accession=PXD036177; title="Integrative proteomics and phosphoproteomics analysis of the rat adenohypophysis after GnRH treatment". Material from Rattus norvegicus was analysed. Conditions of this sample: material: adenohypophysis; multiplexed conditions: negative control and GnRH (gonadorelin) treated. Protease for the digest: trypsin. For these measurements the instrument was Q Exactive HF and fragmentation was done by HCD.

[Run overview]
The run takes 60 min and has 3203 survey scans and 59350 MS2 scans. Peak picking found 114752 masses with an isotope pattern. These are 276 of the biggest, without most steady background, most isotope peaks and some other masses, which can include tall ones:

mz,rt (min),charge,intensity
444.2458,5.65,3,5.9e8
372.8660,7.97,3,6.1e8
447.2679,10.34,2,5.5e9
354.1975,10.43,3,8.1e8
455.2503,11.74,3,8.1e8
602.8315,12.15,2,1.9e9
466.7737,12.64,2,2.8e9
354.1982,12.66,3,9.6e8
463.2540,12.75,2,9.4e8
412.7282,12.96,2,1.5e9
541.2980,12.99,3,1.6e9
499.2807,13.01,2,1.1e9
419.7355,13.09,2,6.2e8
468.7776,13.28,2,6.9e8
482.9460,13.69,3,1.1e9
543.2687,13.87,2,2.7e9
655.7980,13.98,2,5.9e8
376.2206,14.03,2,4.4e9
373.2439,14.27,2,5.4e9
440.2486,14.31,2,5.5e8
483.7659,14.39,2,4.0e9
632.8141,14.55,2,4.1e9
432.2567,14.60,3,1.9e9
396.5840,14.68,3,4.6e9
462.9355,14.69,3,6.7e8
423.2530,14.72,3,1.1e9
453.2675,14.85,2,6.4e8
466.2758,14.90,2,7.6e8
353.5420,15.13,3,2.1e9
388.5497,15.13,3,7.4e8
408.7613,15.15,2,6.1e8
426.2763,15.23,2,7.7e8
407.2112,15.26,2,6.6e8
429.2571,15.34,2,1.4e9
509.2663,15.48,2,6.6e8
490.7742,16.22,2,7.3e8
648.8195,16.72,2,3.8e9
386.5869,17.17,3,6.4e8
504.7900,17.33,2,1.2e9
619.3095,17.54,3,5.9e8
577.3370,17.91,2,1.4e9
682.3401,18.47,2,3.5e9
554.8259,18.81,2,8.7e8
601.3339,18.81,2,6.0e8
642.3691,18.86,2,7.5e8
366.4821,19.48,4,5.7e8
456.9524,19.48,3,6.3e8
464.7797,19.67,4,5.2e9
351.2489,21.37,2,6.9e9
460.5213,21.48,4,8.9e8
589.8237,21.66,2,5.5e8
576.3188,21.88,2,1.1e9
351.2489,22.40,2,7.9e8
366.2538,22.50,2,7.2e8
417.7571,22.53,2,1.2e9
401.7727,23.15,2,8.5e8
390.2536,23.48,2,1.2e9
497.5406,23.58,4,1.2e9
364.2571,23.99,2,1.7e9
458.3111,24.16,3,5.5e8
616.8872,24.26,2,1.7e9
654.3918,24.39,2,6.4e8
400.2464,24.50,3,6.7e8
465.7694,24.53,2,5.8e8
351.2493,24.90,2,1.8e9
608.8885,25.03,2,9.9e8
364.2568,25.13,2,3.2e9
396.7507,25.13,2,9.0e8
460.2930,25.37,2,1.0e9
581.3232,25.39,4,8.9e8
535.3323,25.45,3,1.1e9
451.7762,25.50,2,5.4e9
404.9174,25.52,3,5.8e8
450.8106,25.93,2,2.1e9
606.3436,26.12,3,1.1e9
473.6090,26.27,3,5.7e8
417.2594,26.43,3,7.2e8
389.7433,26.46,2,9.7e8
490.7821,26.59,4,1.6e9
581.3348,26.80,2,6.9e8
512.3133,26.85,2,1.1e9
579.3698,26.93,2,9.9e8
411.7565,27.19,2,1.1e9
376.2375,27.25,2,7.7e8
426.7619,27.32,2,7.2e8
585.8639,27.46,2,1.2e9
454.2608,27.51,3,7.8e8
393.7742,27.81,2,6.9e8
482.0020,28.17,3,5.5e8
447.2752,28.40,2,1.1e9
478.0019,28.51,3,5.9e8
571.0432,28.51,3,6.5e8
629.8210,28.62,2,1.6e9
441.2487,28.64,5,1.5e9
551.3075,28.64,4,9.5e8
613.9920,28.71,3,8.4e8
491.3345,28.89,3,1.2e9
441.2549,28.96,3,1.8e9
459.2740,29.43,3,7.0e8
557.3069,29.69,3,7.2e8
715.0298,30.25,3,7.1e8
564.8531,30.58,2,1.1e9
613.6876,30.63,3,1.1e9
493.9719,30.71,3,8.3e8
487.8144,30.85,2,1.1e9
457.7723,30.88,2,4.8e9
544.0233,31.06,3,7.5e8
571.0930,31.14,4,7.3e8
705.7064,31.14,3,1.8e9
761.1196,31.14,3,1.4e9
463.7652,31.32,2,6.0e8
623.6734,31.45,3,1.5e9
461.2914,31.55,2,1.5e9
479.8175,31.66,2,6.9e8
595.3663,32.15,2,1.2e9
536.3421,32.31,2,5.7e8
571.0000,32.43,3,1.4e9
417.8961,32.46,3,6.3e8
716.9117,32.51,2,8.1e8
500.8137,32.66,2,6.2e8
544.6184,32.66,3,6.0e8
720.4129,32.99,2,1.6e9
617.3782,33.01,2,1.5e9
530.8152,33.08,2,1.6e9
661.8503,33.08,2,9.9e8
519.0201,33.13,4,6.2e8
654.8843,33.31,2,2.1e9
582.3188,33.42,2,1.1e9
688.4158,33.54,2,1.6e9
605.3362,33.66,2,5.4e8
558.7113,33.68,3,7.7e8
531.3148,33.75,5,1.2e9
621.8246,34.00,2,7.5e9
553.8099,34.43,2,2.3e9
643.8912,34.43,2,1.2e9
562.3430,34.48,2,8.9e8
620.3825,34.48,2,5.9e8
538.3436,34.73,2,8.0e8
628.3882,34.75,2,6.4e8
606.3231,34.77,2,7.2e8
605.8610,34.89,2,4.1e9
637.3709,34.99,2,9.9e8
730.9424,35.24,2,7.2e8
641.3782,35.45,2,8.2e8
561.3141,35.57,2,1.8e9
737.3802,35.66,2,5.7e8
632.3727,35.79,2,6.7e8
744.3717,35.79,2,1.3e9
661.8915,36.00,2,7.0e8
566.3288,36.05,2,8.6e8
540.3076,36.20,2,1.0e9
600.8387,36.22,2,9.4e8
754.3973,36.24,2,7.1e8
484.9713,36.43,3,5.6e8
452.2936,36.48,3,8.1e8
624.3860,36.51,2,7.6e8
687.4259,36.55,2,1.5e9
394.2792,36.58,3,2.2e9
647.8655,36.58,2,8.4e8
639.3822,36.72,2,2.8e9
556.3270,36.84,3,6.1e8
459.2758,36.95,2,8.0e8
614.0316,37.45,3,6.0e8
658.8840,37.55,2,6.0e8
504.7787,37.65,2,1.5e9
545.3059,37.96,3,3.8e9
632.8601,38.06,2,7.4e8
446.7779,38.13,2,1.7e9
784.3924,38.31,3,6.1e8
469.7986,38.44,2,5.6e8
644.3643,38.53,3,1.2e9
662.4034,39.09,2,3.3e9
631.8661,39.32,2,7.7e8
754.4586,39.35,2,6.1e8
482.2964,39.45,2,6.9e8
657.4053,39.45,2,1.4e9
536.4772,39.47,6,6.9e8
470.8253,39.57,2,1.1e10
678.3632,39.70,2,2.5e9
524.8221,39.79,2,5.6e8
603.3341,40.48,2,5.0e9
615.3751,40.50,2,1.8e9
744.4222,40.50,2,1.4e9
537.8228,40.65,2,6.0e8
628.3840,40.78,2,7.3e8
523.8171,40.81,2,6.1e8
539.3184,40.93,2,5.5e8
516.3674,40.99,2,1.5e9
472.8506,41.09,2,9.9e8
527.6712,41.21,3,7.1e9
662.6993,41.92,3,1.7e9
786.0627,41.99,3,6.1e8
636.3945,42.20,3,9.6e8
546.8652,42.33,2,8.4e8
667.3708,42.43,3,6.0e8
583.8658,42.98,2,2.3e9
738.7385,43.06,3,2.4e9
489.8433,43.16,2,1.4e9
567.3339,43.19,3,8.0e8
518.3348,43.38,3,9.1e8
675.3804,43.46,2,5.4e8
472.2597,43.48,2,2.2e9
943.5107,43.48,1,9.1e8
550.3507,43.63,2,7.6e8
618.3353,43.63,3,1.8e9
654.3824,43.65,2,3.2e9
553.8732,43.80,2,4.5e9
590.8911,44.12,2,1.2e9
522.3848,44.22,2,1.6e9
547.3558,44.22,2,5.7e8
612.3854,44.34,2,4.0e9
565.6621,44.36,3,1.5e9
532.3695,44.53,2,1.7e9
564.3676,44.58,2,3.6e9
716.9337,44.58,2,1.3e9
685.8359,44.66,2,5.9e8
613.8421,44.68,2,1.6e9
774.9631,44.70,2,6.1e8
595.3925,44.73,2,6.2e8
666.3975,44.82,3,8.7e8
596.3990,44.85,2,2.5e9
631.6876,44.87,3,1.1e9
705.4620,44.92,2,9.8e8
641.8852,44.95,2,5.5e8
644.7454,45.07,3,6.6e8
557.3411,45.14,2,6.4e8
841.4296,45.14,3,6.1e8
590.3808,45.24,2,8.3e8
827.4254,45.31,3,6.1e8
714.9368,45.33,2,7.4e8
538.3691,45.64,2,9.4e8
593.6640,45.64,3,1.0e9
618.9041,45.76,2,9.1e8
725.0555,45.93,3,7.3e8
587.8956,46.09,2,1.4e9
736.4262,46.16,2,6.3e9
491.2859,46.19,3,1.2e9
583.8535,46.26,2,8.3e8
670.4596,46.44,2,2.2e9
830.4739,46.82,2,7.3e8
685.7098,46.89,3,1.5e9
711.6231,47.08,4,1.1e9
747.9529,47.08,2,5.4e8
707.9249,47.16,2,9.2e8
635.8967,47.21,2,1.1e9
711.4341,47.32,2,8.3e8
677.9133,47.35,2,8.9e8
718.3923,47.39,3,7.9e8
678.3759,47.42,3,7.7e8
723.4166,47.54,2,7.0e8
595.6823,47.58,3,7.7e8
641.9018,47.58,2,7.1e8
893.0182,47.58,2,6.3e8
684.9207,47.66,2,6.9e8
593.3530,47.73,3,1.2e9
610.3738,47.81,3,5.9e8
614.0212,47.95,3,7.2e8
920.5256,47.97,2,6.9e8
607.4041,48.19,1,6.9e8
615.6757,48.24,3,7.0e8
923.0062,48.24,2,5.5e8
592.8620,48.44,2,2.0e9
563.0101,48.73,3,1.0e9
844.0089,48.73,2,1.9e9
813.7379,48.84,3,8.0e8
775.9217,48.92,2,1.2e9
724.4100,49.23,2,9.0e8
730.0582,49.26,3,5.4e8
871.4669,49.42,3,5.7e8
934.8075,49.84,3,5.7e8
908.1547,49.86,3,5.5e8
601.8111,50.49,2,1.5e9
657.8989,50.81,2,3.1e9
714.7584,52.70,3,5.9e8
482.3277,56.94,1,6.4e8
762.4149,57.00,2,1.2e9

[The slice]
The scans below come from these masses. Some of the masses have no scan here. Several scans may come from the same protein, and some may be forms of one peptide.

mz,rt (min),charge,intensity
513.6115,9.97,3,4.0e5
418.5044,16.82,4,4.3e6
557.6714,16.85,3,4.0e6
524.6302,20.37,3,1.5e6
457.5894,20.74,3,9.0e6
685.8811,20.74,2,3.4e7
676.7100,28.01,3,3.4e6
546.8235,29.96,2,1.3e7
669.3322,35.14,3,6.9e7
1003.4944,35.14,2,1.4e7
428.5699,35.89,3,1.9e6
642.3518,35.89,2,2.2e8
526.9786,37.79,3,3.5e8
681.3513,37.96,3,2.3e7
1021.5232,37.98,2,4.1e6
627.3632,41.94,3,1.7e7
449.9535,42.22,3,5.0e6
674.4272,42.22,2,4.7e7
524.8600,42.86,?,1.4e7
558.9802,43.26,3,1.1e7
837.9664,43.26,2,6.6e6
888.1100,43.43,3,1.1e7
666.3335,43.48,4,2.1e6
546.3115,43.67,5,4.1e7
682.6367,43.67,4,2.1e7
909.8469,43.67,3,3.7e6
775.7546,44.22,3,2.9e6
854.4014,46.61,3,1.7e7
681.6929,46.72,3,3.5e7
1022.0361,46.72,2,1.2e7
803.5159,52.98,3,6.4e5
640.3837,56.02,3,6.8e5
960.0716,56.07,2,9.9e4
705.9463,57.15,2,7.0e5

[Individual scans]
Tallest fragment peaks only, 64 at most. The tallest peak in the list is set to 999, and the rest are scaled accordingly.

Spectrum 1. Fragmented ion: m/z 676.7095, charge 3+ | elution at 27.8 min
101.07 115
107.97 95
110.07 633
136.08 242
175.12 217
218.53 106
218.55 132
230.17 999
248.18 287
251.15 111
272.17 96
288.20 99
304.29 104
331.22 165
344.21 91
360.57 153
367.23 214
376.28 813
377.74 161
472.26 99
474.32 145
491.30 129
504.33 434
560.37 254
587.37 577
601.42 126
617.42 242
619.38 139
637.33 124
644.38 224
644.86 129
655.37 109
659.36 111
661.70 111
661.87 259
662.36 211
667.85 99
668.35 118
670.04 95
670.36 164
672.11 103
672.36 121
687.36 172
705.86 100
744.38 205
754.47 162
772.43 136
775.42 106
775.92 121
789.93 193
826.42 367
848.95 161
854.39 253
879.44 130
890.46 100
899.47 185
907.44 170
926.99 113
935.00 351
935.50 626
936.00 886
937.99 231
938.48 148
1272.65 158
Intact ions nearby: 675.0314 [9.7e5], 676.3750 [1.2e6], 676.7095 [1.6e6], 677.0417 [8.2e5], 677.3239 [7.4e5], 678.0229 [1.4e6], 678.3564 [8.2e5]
Ion assignments:
230.17 tag ion
331.22 b1
376.28 y1
474.32 y4^2+
491.30 y2
587.37 y6^2+
670.36 p-H2O^3+
775.42 y9^2+
775.92 y9^2+ 13C
826.42 b10^2+
848.95 y10^2+
854.39 b5
Ranked matches:
1) (+229.16)-TFC(+57.02)SEPEK(+229.16)VDK(+229.16) with an M+1 precursor (confidence 99%)
Source protein: Ceruloplasmin (Cp, P13635)

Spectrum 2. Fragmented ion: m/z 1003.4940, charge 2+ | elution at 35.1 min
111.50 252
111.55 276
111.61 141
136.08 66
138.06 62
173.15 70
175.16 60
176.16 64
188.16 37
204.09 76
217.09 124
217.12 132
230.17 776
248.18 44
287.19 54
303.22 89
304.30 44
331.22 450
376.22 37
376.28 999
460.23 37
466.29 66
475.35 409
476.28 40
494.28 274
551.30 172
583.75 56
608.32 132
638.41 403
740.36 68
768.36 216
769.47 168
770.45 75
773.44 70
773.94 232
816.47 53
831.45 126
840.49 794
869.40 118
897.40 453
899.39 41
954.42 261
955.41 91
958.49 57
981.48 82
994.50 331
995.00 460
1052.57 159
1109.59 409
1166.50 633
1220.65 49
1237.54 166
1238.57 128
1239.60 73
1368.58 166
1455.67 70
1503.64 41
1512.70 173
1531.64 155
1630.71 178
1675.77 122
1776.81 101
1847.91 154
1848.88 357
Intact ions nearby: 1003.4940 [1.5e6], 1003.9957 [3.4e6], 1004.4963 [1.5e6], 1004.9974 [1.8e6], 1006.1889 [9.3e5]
Ion assignments:
136.08 imm. Y
230.17 tag ion
303.22 a1
331.22 b1
376.28 y1
466.29 a2
475.35 y2
476.28 b2-H2O
494.28 b2
551.30 b3
608.32 b4
638.41 y3
740.36 a5
768.36 b5
840.49 y5
869.40 a6
897.40 b6
954.42 b7
1052.57 y7
1109.59 y8
1166.50 b9
1237.54 b10
1368.58 b11
1455.67 y11
1503.64 a12
1512.70 y12
1531.64 b12
1630.71 b13
1675.77 y13
Ranked matches:
1) (+229.16)-TYGGC(+57.02)EGPDAMYVK(+229.16) (confidence 99%)
Source protein: Elongin-C (Eloc, P83941)

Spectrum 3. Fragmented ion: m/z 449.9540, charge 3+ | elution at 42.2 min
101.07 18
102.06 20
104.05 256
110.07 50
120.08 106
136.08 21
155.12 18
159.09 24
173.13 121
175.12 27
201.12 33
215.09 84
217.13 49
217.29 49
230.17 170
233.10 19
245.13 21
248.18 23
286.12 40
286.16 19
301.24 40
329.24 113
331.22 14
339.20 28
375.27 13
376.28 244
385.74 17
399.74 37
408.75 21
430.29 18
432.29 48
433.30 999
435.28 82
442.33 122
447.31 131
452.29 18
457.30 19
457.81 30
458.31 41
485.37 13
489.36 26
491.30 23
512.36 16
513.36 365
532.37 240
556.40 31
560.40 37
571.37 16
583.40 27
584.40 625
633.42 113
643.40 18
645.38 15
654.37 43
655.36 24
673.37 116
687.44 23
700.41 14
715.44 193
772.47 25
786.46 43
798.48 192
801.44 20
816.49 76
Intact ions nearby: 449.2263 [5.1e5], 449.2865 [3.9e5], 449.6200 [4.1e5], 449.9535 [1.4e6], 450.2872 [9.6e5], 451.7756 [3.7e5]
Ion assignments:
104.05 imm. M
173.13 int. TV-CO
201.12 int. TV
215.09 int. MT-H2O
230.17 tag ion
233.10 int. MT
301.24 a1
329.24 b1
376.28 y1
433.30 y2
442.33 b2
485.37 a3
513.36 b3
532.37 y3
556.40 a4
584.40 b4
633.42 y4
687.44 a5
715.44 b5
798.48 b6-H2O
816.49 b6
Ranked matches:
1) (+229.16)-VIAAMTVGK(+229.16) (confidence 99%)
Source protein: AP-2 complex subunit beta (Ap2b1, P62944)

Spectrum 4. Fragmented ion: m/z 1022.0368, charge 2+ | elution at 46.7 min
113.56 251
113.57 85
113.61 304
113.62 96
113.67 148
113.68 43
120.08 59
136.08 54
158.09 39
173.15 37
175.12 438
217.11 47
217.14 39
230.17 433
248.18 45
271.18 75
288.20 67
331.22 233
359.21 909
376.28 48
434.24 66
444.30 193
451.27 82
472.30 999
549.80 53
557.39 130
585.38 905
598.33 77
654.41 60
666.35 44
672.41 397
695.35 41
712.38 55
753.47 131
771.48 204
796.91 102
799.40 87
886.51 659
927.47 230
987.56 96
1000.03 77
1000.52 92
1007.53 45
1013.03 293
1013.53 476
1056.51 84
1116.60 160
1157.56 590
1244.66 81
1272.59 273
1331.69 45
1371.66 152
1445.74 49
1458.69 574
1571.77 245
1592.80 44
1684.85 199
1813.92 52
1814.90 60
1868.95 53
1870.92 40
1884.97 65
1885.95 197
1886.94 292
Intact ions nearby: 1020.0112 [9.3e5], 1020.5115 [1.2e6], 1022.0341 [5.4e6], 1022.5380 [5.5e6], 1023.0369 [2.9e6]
Ion assignments:
120.08 imm. F
136.08 imm. Y
158.09 y1-NH3
175.12 y1
230.17 tag ion
271.18 y2-NH3
288.20 y2
331.22 a1
359.21 b1
434.24 y3-NH3
444.30 a2
451.27 y3
472.30 b2
557.39 a3
585.38 b3
598.33 y4
654.41 b4-H2O
672.41 b4
695.35 y5-NH3
712.38 y5
753.47 b5-H2O
771.48 b5
886.51 b6
927.47 y7
987.56 b7
1013.03 p-H2O^2+
1013.53 p-NH3^2+
1056.51 y8
1116.60 b8
1157.56 y9
1244.66 b9
1272.59 y10
1331.69 b10
1371.66 y11
1445.74 b11
1458.69 y12
1571.77 y13
1592.80 b12
1684.85 y14
1868.95 b14
Ranked matches:
1) (+229.16)-ELISVDTEQSNFYLR (confidence 99%)
Source protein: Ceruloplasmin (Cp, P13635)

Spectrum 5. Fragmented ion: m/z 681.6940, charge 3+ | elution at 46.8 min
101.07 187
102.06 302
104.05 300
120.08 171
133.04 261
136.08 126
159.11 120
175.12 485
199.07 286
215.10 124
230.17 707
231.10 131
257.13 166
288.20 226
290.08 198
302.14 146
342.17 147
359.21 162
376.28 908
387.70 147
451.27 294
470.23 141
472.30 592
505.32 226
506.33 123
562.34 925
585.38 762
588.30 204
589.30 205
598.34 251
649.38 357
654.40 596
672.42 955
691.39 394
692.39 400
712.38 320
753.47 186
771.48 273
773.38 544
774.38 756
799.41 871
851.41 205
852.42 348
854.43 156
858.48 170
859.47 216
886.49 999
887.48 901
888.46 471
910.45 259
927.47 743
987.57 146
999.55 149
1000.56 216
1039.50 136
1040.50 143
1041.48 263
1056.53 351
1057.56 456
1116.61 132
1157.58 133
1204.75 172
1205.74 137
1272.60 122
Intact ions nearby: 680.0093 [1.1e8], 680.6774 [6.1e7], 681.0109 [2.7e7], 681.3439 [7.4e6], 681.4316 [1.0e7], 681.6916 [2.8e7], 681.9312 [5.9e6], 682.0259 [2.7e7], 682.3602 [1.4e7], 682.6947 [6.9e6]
Same neutral mass as scan 4, in a different charge state and at about the same time. Shared peaks include that scan's b7, b8, y1, y2, y3, y4, y5 and y7.
Ion assignments:
101.07 imm. Q
102.06 imm. E
120.08 imm. F
136.08 imm. Y
175.12 y1
215.10 int. VD
230.17 tag ion
231.10 int. TE
288.20 y2
359.21 b1
451.27 y3
472.30 b2
585.38 b3
598.34 y4
654.40 b4-H2O
672.42 b4
712.38 y5
753.47 b5-H2O
771.48 b5
799.41 y6
910.45 y7-NH3
927.47 y7
987.57 b7
1116.61 b8
Ranked matches:
1) (+229.16)-ELISVDTEQSNFYLR (confidence 99%)
Source protein: Ceruloplasmin (Cp, P13635)

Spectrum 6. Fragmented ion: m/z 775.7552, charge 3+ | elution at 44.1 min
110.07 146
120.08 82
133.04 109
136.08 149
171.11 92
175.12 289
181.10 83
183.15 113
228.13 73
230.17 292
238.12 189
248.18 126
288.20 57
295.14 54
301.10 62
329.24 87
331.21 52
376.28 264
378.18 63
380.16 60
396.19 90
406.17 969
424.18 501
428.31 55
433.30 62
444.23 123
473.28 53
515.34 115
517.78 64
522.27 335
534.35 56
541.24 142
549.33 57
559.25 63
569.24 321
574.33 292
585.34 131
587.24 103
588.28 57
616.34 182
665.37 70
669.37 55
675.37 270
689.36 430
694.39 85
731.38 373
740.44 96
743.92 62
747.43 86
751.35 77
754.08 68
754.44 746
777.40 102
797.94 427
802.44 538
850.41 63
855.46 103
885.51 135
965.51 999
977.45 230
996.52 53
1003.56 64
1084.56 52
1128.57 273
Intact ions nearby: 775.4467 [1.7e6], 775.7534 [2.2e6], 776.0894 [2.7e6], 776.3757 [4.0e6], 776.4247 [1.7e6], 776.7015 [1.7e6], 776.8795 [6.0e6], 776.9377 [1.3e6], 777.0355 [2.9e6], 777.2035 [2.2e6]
Ion assignments: -
Ranked matches: no reliable match

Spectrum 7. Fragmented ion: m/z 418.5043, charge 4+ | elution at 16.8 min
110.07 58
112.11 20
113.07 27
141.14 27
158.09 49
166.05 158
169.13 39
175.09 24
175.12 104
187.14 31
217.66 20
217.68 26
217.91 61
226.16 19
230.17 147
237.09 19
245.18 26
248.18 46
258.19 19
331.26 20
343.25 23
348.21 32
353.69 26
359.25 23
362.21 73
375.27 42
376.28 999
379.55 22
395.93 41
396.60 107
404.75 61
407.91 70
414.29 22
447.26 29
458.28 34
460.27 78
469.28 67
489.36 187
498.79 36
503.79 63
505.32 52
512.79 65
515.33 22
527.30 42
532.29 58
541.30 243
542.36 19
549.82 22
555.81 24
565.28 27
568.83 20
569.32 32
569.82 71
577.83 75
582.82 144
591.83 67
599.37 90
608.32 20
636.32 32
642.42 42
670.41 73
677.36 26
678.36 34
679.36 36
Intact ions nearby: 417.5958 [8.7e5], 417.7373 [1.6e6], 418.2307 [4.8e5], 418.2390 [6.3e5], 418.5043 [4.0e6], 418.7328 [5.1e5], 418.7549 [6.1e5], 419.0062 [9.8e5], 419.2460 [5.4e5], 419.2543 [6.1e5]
Ion assignments:
110.07 imm. H
230.17 tag ion
245.18 y2^2+
353.69 b4-NH3^2+
359.25 y1-NH3
362.21 b4^2+
376.28 y1
460.27 b6-H2O^2+
469.28 b6^2+
489.36 y2
503.79 b7-H2O^2+
512.79 b7^2+
532.29 b8-H2O^2+
541.30 b8^2+
582.82 b9-H2O^2+
591.83 b9^2+
Ranked matches:
1) (+229.16)-REHALTSGTIK(+229.16) (confidence 98%)
Source protein: Elongin-C (Eloc, P83941)

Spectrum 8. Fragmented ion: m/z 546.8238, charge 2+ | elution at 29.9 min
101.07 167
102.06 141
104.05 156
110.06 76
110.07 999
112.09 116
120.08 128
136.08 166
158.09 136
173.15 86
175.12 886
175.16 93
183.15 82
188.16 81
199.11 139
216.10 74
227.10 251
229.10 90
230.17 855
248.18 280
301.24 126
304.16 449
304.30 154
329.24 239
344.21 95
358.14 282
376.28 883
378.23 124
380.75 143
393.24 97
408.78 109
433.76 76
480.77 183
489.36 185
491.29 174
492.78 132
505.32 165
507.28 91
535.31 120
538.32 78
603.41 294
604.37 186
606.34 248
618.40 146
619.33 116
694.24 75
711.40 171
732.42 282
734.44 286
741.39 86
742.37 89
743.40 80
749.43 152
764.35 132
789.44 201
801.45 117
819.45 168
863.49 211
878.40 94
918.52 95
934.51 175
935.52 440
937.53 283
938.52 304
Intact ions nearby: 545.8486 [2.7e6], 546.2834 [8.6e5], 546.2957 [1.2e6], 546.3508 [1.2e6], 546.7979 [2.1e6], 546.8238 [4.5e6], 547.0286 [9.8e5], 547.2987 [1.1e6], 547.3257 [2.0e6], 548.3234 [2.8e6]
Ion assignments:
101.07 imm. Q
112.09 imm. R-NH3
120.08 imm. F
158.09 y1-NH3
175.12 y1
230.17 tag ion
344.21 b1
491.29 b2
538.32 p-NH3^2+
604.37 b3
732.42 b4
749.43 y6
801.45 b5-H2O
819.45 b5
918.52 b6
Ranked matches:
1) (+229.16)-NFIQSVR (confidence 98%)
Source protein: Histone deacetylase complex subunit SAP30L (Sap30l, D3ZJK3)

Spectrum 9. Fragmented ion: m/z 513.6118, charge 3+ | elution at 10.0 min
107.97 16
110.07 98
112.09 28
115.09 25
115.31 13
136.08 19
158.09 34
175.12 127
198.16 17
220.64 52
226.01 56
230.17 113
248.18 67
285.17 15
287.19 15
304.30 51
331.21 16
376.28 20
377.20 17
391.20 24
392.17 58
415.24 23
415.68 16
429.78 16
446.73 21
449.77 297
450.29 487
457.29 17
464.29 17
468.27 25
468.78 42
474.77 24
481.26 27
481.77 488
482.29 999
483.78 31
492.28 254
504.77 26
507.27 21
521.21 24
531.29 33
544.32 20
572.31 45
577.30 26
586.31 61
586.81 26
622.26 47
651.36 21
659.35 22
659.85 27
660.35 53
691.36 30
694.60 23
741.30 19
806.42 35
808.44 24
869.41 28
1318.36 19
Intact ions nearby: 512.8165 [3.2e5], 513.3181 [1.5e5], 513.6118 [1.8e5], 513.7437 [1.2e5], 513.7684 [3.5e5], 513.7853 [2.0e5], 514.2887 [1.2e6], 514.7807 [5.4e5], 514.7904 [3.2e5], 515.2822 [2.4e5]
Ion assignments:
112.09 imm. R-NH3
136.08 imm. Y
158.09 y1-NH3
175.12 y1
230.17 tag ion
287.19 b1
504.77 y8^2+
531.29 y4
Ranked matches:
1) (+229.16)-GPFSYNLQEVR (confidence 35%)
Source protein: Type II iodothyronine deiodinase (Dio2, P70551), if the peptide is right

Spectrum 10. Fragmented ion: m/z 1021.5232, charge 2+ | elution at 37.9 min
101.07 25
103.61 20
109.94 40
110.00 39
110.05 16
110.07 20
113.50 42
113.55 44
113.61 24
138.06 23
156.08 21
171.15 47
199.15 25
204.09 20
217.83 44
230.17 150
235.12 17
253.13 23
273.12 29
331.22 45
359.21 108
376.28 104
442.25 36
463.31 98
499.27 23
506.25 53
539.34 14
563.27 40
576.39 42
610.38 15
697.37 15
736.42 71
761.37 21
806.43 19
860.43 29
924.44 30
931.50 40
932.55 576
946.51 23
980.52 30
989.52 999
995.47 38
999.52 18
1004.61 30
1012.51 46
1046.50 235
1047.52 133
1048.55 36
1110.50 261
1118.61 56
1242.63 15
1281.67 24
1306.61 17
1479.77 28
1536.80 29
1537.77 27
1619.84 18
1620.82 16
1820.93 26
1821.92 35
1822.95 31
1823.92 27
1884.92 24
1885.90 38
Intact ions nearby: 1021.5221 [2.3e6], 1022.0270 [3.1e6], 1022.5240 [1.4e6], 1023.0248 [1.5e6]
Ion assignments:
230.17 tag ion
331.22 a1
359.21 b1
376.28 y1
442.25 b2-CH4SO
463.31 y2
499.27 b3-CH4SO
506.25 b2
563.27 b3
576.39 y3
697.37 b5-CH4SO
736.42 y4
761.37 b5
860.43 b6-CH4SO
924.44 b6
932.55 y6
989.52 p-CH4SO^2+
995.47 b7
1012.51 p-H2O^2+
1046.50 b8-CH4SO
1110.50 b8
1118.61 y8
1281.67 y9
1479.77 y11
1536.80 y12
1619.84 y13-CH4SO
Ranked matches:
1) (+229.16)-EM(+15.99)GPTYADPVC(+57.02)LSK(+229.16) (confidence 99%)
Source protein: Ceruloplasmin (Cp, P13635)

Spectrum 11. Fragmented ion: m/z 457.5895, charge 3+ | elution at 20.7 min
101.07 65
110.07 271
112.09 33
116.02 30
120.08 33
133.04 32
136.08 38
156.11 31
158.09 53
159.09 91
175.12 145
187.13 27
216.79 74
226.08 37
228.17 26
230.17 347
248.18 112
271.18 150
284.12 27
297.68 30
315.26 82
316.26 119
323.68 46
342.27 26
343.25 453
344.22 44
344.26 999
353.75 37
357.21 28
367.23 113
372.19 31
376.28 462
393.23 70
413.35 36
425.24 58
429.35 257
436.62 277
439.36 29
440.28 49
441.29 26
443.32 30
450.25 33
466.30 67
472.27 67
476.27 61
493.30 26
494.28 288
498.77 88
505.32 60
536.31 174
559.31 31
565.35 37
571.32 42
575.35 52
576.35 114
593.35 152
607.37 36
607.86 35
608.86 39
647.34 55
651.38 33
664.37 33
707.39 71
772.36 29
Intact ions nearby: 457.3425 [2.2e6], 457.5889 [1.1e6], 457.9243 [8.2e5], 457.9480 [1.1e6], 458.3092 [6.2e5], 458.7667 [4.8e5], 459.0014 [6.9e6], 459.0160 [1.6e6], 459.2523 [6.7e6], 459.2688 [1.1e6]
Ion assignments:
101.07 imm. Q
133.04 imm. C(cam)
136.08 imm. Y
230.17 tag ion
376.28 y1
393.23 b1
476.27 b2-H2O
494.28 b2
536.31 y2
565.35 a3
593.35 b3
647.34 y3-NH3
664.37 y3
707.39 b4
Ranked matches:
1) (+229.16)-YTVNQC(+57.02)K(+229.16) (confidence 99%)
Source protein: Ceruloplasmin (Cp, P13635)

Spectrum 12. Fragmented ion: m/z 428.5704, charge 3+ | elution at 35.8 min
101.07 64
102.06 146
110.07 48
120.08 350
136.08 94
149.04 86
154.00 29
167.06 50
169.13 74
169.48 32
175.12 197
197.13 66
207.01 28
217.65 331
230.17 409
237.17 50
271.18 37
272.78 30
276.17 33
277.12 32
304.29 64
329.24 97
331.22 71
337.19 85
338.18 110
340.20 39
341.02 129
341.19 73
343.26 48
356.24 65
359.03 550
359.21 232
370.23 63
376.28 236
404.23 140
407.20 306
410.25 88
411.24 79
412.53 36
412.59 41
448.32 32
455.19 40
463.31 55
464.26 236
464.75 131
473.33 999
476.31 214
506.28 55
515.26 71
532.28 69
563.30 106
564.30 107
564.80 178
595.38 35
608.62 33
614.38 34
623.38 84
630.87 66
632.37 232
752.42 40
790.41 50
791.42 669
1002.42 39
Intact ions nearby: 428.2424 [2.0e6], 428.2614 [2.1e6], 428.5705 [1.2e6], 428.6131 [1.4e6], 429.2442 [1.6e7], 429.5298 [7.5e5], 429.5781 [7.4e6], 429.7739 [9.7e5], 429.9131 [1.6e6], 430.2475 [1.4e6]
Ion assignments:
101.07 imm. Q
102.06 imm. E
120.08 imm. F
175.12 y1
230.17 tag ion
276.17 y2
329.24 b1
404.23 y4
448.32 a2
476.31 b2
515.26 y5-NH3
532.28 y5
595.38 a3
623.38 b3
752.42 b4
Ranked matches:
1) (+229.16)-VFFEQGATR (confidence 99%)
Source protein: Ceruloplasmin (Cp, P13635)

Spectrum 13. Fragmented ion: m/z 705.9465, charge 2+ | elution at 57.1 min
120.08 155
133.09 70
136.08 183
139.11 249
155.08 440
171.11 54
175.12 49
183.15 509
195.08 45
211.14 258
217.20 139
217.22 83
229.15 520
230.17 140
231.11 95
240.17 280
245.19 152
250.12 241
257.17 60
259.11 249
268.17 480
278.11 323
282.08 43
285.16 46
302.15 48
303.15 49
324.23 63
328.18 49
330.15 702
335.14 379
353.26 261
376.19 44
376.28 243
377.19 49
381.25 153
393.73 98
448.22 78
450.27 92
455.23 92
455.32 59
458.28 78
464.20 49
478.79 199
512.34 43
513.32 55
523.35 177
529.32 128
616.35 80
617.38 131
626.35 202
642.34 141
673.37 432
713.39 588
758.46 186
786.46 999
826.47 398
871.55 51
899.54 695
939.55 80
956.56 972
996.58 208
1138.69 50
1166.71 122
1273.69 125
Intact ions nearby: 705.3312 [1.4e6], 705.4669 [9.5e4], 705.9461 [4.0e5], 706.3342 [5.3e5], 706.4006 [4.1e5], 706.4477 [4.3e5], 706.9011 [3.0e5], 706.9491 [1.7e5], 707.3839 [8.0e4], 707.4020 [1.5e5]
Ion assignments:
230.17 tag ion
245.19 y2
268.17 int. IGP
324.23 int. PLI
381.25 int. LIGP
455.32 y4
458.28 b2
512.34 y5
529.32 b3
616.35 b4
673.37 b5
758.46 a6
786.46 b6
871.55 a7
899.54 b7
956.56 b8
1166.71 b10
Ranked matches:
1) (+229.16)-DIASGLIGPLIL (confidence 95%)
Source protein: Ceruloplasmin (Cp, P13635)

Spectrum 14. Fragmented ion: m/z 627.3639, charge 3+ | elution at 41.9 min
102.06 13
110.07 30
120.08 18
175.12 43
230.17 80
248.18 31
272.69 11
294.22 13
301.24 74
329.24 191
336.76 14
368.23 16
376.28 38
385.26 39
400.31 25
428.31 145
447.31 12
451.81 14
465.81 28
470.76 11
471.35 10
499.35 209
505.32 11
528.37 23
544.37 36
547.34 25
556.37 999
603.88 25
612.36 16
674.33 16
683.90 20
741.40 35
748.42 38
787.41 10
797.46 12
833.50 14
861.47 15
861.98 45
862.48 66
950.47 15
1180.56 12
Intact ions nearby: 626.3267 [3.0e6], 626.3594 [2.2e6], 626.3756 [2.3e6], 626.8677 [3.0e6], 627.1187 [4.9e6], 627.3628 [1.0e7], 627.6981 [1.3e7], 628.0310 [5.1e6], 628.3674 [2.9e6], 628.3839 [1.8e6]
Ion assignments:
102.06 imm. E
175.12 y1
230.17 tag ion
294.22 b1^2+
368.23 y3-NH3
385.26 y3
465.81 b4^2+
547.34 b5^2+
603.88 b6^2+
674.33 y5
683.90 b7^2+
748.42 b8^2+
787.41 y6
950.47 y7
1180.56 y9
Ranked matches:
1) (+229.16)-K(+229.16)ITEYLC(+57.02)EPLR (confidence 90%)
Source protein: AP-2 complex subunit beta (Ap2b1, P62944) (or a close relative)

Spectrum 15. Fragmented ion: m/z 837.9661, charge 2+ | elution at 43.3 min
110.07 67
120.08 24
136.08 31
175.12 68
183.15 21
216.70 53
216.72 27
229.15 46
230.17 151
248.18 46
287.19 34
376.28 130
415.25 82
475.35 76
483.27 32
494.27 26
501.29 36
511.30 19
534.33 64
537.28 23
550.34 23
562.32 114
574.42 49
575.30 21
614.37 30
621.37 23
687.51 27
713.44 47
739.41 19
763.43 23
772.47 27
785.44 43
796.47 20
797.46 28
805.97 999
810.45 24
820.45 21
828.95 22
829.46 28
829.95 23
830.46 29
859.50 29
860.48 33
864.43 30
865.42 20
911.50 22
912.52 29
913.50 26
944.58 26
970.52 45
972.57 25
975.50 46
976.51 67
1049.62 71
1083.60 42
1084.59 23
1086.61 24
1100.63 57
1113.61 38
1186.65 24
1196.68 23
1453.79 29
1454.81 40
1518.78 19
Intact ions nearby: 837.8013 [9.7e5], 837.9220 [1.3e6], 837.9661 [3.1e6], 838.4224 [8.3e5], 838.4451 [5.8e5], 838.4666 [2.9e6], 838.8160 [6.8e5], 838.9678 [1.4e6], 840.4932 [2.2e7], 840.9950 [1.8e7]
Ion assignments:
120.08 imm. F
175.12 y1
230.17 tag ion
287.19 b1
415.25 b2
511.30 y5-CH4SO
534.33 a3
562.32 b3
575.30 y5
805.97 p-CH4SO^2+
829.46 p-NH3^2+
859.50 b6
944.58 a7
972.57 b7
1049.62 y10-CH4SO
1083.60 b8-NH3
1100.63 b8
1113.61 y10
1196.68 y11-CH4SO
Ranked matches:
1) (+229.16)-GQFPLSIQPM(+15.99)GVR (confidence 99%)
Source protein: Ceruloplasmin (Cp, P13635)

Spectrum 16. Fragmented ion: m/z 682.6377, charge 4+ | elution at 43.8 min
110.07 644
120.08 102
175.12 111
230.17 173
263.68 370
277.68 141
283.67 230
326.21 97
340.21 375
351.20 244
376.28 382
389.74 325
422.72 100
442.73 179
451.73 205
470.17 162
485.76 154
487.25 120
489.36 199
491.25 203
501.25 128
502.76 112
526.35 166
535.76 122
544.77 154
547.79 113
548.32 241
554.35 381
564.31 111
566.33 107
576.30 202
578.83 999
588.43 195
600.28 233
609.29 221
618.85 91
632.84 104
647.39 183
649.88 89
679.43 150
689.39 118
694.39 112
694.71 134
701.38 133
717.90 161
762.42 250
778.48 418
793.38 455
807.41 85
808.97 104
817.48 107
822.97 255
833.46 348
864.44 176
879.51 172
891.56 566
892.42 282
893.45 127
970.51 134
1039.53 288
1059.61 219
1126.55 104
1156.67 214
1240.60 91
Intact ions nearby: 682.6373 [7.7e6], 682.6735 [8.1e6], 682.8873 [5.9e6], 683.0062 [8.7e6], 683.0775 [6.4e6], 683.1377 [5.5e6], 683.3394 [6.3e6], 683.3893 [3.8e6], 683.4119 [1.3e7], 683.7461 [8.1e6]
Ion assignments:
110.07 imm. H
230.17 tag ion
376.28 y1
422.72 b5^2+
485.76 y7^2+
491.25 b6^2+
547.79 b7^2+
548.32 y3
576.30 b8^2+
632.84 b9^2+
647.39 y4
689.39 b10^2+
694.39 b17^3+
717.90 b11^2+
762.42 y5
808.97 y14-NH3^2+
817.48 y14^2+
822.97 b13^2+
833.46 y6
879.51 b14^2+
970.51 y7
Ranked matches:
1) (+229.16)-RAEEEHLGILGPLIHADVGDK(+229.16) (confidence 99%)
Source protein: a variant or close relative of Ceruloplasmin (Cp, P13635)
Apparently also in the isolation window: (+229.16)-AHQLVLPPC(+57.02)DVVIK(+229.16), 3+, precursor 683.08. Ions: y2 489.36, b3 566.33, y3 588.43, b5 778.48, b6 891.56, y7 1059.61, y8 1156.67

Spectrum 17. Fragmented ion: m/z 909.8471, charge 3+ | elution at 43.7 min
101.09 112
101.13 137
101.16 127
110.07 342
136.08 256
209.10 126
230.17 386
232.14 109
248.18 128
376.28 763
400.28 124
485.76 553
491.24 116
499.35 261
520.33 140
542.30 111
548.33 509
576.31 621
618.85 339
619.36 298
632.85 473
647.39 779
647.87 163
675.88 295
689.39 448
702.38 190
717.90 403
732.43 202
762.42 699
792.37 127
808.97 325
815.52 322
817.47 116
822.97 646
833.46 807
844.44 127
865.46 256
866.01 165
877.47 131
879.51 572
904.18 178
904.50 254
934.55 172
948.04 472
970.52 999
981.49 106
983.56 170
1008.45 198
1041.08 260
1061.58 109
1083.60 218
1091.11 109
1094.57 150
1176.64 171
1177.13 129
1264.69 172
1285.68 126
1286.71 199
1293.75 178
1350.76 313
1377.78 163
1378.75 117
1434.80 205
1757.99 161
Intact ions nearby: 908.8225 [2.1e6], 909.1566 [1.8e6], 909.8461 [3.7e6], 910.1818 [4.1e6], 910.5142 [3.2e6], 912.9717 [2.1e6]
The same neutral mass as scan 16, in a different charge state and at about the same time. Recurring here: that scan's y1, y3, y4, y5, y6, y7, y7^2+ and y14^2+.
Ion assignments:
110.07 imm. H
209.10 int. HA
230.17 tag ion
376.28 y1
485.76 y7^2+
542.30 y8^2+
548.33 y3
576.31 b8^2+
632.85 b9^2+
647.39 y4
675.88 y11^2+
689.39 b10^2+
717.90 b11^2+
732.43 y12^2+
762.42 y5
808.97 y14-NH3^2+
817.47 y14^2+
822.97 b13^2+
833.46 y6
844.44 b5
879.51 b14^2+
904.18 p-NH3^3+
948.04 b15^2+
970.52 y7
981.49 b6
983.56 b16^2+
1041.08 b17^2+
1083.60 y8
1094.57 b7
1176.64 b20^2+
1264.69 b9
1293.75 y10
1350.76 y11
1377.78 b10
1434.80 b11
Ranked matches:
1) (+229.16)-RAEEEHLGILGPLIHADVGDK(+229.16) (confidence 99%)
Source protein: a variant or close relative of Ceruloplasmin (Cp, P13635)

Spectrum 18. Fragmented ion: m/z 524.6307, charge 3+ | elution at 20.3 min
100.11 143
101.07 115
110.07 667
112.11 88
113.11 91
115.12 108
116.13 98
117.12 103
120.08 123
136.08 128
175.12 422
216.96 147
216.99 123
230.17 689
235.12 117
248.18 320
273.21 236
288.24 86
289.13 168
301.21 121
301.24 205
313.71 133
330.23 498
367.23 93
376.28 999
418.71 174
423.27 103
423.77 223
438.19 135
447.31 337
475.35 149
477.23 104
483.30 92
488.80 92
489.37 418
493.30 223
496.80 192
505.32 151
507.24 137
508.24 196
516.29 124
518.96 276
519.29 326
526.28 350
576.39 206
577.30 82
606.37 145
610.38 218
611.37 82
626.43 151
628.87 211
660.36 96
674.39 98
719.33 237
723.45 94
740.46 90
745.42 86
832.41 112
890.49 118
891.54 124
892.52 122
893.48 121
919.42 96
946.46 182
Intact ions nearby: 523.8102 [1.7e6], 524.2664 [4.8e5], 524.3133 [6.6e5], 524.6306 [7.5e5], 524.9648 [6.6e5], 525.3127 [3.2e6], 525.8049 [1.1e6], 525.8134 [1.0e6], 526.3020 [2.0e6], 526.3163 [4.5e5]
Ion assignments:
101.07 imm. Q
110.07 imm. H
230.17 tag ion
313.71 y3^2+
376.28 y1
477.23 b2
489.37 y2
518.96 p-NH3^3+
519.29 p-NH3^3+ 13C
577.30 a3
626.43 y3
719.33 b4
740.46 y4
832.41 b5
946.46 b6
Ranked matches:
1) (+229.16)-SC(+57.02)QNLNHLK(+229.16) (confidence 99%)
Source protein: Ceruloplasmin (Cp, P13635)

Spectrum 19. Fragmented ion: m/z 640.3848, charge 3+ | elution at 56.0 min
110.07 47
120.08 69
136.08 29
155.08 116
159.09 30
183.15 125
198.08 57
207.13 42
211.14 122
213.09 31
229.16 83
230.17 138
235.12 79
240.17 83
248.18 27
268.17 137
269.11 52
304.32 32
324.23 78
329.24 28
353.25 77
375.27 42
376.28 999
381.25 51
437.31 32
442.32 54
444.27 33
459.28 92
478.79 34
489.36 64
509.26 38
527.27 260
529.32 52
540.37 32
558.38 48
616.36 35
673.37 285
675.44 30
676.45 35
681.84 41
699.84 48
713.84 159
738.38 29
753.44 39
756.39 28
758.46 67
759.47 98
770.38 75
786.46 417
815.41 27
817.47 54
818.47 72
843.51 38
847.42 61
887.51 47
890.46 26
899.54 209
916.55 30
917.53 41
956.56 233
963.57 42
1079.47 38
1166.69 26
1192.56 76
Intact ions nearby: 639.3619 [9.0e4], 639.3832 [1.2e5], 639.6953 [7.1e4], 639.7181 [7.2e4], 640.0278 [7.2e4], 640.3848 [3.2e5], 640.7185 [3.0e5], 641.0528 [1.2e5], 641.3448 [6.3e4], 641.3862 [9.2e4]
Compared with scan 13, the neutral mass is about 508.25 Da heavier. The peaks in common include that scan's b3, b4, b5, b6, b7, b8 and b10. Shifted by that mass: that scan's y2 to 753.44 (y4 here), y4 to 963.57 (y6 here).
Ion assignments:
155.08 int. GP
183.15 int. PL-CO
211.14 int. PL
230.17 tag ion
268.17 int. IGP
324.23 int. PLI
376.28 y1
381.25 int. LIGP
437.31 int. PLIL
509.26 y2-H2O
527.27 y2
529.32 b3
616.36 b4
673.37 b5
753.44 y4
758.46 a6
786.46 b6
899.54 b7
956.56 b8
963.57 y6
1166.69 b10
Ranked matches:
1) (+229.16)-DIASGLIGPLILC(+47.98)K(+229.16) (confidence 90%)
Source protein: Ceruloplasmin (Cp, P13635)

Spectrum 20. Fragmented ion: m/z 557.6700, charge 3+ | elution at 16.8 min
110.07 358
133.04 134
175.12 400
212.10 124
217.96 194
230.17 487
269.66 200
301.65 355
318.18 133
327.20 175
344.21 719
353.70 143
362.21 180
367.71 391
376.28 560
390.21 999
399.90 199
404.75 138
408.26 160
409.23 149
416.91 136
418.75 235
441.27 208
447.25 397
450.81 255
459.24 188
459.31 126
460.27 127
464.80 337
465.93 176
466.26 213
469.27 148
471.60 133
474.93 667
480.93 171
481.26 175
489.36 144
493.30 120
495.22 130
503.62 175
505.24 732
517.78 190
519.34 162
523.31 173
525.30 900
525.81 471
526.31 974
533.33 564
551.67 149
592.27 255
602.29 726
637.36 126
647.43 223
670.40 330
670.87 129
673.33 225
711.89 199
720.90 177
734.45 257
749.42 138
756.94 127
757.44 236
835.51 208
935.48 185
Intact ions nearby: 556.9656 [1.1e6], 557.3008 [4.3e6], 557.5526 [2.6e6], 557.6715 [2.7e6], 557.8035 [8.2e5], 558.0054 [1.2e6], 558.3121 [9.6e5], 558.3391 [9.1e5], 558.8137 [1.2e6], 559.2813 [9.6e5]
Same neutral mass as scan 7, at another charge and at about the same time. The peaks in common include that scan's b4^2+, b6^2+, y1 and y2.
Ion assignments:
110.07 imm. H
230.17 tag ion
318.18 b3-NH3^2+
353.70 b4-NH3^2+
362.21 b4^2+
376.28 y1
418.75 b5^2+
460.27 b6-H2O^2+
469.27 b6^2+
489.36 y2
551.67 p-H2O^3+
647.43 y4
835.51 y6
Ranked matches:
1) (+229.16)-REHALTSGTIK(+229.16) (confidence 99%)
Source protein: Elongin-C (Eloc, P83941)

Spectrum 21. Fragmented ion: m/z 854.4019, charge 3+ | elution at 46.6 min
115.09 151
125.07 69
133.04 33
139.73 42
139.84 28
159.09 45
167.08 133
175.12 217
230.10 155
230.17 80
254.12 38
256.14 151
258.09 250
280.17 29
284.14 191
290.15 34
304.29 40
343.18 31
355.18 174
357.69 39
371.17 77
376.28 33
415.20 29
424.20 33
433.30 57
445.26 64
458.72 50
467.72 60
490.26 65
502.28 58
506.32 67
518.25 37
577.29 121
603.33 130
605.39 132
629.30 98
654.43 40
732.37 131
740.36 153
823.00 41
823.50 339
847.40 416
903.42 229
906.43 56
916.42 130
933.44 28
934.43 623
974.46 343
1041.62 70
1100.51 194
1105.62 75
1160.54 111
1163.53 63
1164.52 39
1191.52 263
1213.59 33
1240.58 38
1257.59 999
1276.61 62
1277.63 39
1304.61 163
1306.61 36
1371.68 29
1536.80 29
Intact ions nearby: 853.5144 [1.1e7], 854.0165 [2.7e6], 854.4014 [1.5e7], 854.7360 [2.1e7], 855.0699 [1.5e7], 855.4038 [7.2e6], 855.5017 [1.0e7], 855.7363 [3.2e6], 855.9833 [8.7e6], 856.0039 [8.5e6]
Ion assignments:
133.04 imm. C(cam)
159.09 imm. W
175.12 y1
230.10 int. PC(+57.02)-CO
230.17 tag ion
256.14 int. PW-CO
258.09 int. PC(+57.02)
284.14 int. PW
290.15 y2
355.18 int. PWA
371.17 int. PC(+57.02)I
445.26 b3
490.26 y4
502.28 b4
577.29 y5
603.33 b5
629.30 y10^2+
732.37 b6
740.36 y6
847.40 b7
903.42 y7
906.43 a8
916.42 b8-H2O
934.43 b8
974.46 y8
1160.54 y9
1191.52 b10
1257.59 y10
1276.61 a11
1304.61 b11
Ranked matches:
1) (+229.16)-SGAGTEDSPC(+57.02)IPWAYYSTVDR (confidence 99%)
Source protein: Ceruloplasmin (Cp, P13635)

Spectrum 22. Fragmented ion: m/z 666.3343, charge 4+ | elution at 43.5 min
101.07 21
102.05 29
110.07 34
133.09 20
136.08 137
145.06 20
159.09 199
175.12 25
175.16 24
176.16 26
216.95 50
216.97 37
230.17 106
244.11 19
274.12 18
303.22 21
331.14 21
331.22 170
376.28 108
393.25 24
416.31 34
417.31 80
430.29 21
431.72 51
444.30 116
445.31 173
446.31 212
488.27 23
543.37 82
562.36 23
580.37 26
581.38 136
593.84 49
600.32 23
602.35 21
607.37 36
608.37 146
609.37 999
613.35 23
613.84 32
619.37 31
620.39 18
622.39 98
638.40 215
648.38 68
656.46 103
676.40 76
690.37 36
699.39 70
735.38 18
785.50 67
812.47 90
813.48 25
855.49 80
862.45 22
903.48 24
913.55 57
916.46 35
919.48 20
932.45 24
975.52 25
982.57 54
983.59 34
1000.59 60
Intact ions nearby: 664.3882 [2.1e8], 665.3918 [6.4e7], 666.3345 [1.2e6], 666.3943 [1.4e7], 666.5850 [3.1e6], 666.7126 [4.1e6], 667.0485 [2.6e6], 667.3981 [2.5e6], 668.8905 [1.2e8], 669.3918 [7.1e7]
Ion assignments:
101.07 imm. Q
110.07 imm. H
136.08 imm. Y
159.09 imm. W
230.17 tag ion
376.28 y1
431.72 b5^2+
488.27 b6^2+
562.36 y2
602.35 y3-NH3
619.37 y3
676.40 y4
862.45 b5
975.52 b6
Ranked matches:
1) (+229.16)-HYGFQLYQSDPSGNYGGWK(+229.16) (confidence 90%)
Source protein: Proteasome subunit alpha type-4 (Psma4, P21670)

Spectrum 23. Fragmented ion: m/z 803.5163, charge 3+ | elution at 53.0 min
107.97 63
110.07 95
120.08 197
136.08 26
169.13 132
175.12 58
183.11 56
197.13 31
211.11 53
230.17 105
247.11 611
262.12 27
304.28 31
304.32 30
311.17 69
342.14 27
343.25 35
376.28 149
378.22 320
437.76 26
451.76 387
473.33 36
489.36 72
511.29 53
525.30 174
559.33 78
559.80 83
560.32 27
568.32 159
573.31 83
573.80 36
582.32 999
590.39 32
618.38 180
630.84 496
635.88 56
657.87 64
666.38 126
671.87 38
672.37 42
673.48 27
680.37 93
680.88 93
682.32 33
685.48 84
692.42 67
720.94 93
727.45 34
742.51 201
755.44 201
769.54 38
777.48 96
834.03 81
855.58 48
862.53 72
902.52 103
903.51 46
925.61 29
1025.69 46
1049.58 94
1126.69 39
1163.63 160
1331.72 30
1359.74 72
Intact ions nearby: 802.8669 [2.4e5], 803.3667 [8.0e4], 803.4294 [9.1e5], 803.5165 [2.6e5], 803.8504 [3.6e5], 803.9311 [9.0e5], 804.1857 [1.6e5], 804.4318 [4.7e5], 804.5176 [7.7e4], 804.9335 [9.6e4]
Ion assignments:
230.17 tag ion
376.28 y1
489.36 y2
559.33 b3
635.88 b7^2+
685.48 y4
692.42 b8^2+
720.94 b9^2+
742.51 y5
777.48 b10^2+
834.03 b11^2+
855.58 y6
862.53 b12^2+
925.61 y13^2+
1025.69 y8
Ranked matches:
1) (+229.16)-TIDK(+229.16)PAWLGLLGPVIK(+229.16) (confidence 99%)
Source protein: a variant or close relative of Ceruloplasmin (Cp, P13635)

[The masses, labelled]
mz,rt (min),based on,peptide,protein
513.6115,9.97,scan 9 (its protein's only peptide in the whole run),(+229.16)-GPFSYNLQEVR (only a guess),"Dio2, if the peptide is right (rests on one peptide)"
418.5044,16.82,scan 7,(+229.16)-REHALTSGTIK(+229.16),Eloc
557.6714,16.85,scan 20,(+229.16)-REHALTSGTIK(+229.16),Eloc
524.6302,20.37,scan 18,(+229.16)-SC(+57.02)QNLNHLK(+229.16),Cp
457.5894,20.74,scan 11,(+229.16)-YTVNQC(+57.02)K(+229.16),Cp
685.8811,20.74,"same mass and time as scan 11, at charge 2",(+229.16)-YTVNQC(+57.02)K(+229.16),Cp
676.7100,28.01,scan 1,(+229.16)-TFC(+57.02)SEPEK(+229.16)VDK(+229.16) with an M+1 precursor,Cp
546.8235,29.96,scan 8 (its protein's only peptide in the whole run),(+229.16)-NFIQSVR,Sap30l (rests on one peptide)
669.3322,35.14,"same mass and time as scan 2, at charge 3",(+229.16)-TYGGC(+57.02)EGPDAMYVK(+229.16),Eloc
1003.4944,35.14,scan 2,(+229.16)-TYGGC(+57.02)EGPDAMYVK(+229.16),Eloc
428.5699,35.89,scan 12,(+229.16)-VFFEQGATR,Cp
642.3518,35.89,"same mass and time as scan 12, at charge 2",(+229.16)-VFFEQGATR,Cp
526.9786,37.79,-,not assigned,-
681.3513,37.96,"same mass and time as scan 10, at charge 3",(+229.16)-EM(+15.99)GPTYADPVC(+57.02)LSK(+229.16),Cp
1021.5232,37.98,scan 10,(+229.16)-EM(+15.99)GPTYADPVC(+57.02)LSK(+229.16),Cp
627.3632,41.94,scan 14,(+229.16)-K(+229.16)ITEYLC(+57.02)EPLR,Ap2b1 (or a close relative)
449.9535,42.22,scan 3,(+229.16)-VIAAMTVGK(+229.16),Ap2b1
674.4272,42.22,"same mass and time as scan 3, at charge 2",(+229.16)-VIAAMTVGK(+229.16),Ap2b1
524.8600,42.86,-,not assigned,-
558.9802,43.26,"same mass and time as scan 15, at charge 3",(+229.16)-GQFPLSIQPM(+15.99)GVR,Cp
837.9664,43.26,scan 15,(+229.16)-GQFPLSIQPM(+15.99)GVR,Cp
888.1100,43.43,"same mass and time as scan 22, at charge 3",(+229.16)-HYGFQLYQSDPSGNYGGWK(+229.16),Psma4
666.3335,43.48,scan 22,(+229.16)-HYGFQLYQSDPSGNYGGWK(+229.16),Psma4
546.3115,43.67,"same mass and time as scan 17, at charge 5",(+229.16)-RAEEEHLGILGPLIHADVGDK(+229.16),a variant or close relative of Cp
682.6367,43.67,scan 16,(+229.16)-RAEEEHLGILGPLIHADVGDK(+229.16),a variant or close relative of Cp
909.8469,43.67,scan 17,(+229.16)-RAEEEHLGILGPLIHADVGDK(+229.16),a variant or close relative of Cp
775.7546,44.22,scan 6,not assigned,-
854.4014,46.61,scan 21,(+229.16)-SGAGTEDSPC(+57.02)IPWAYYSTVDR,Cp
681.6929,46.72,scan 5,(+229.16)-ELISVDTEQSNFYLR,Cp
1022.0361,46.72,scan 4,(+229.16)-ELISVDTEQSNFYLR,Cp
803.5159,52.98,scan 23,(+229.16)-TIDK(+229.16)PAWLGLLGPVIK(+229.16),a variant or close relative of Cp
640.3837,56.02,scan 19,(+229.16)-DIASGLIGPLILC(+47.98)K(+229.16),Cp
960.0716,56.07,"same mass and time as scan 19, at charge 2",(+229.16)-DIASGLIGPLILC(+47.98)K(+229.16),Cp
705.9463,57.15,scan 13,(+229.16)-DIASGLIGPLIL,Cp

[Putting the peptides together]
- Scans 1, 4, 5, 10, 11, 12, 13, 15, 16, 17, 18, 19, 21 and 23: 12 peptides of Ceruloplasmin (Cp, P13635) or of its close relatives.
- Scans 2, 7 and 20: 2 peptides of Elongin-C (Eloc, P83941). These scans cover residues 7-20 and 33-43 of its 112 residues.
- Scans 3 and 14: 2 peptides of AP-2 complex subunit beta (Ap2b1, P62944). These scans cover residues 37-45 and 117-127 of its 937 residues. 1 of the peptides could also come from a close relative.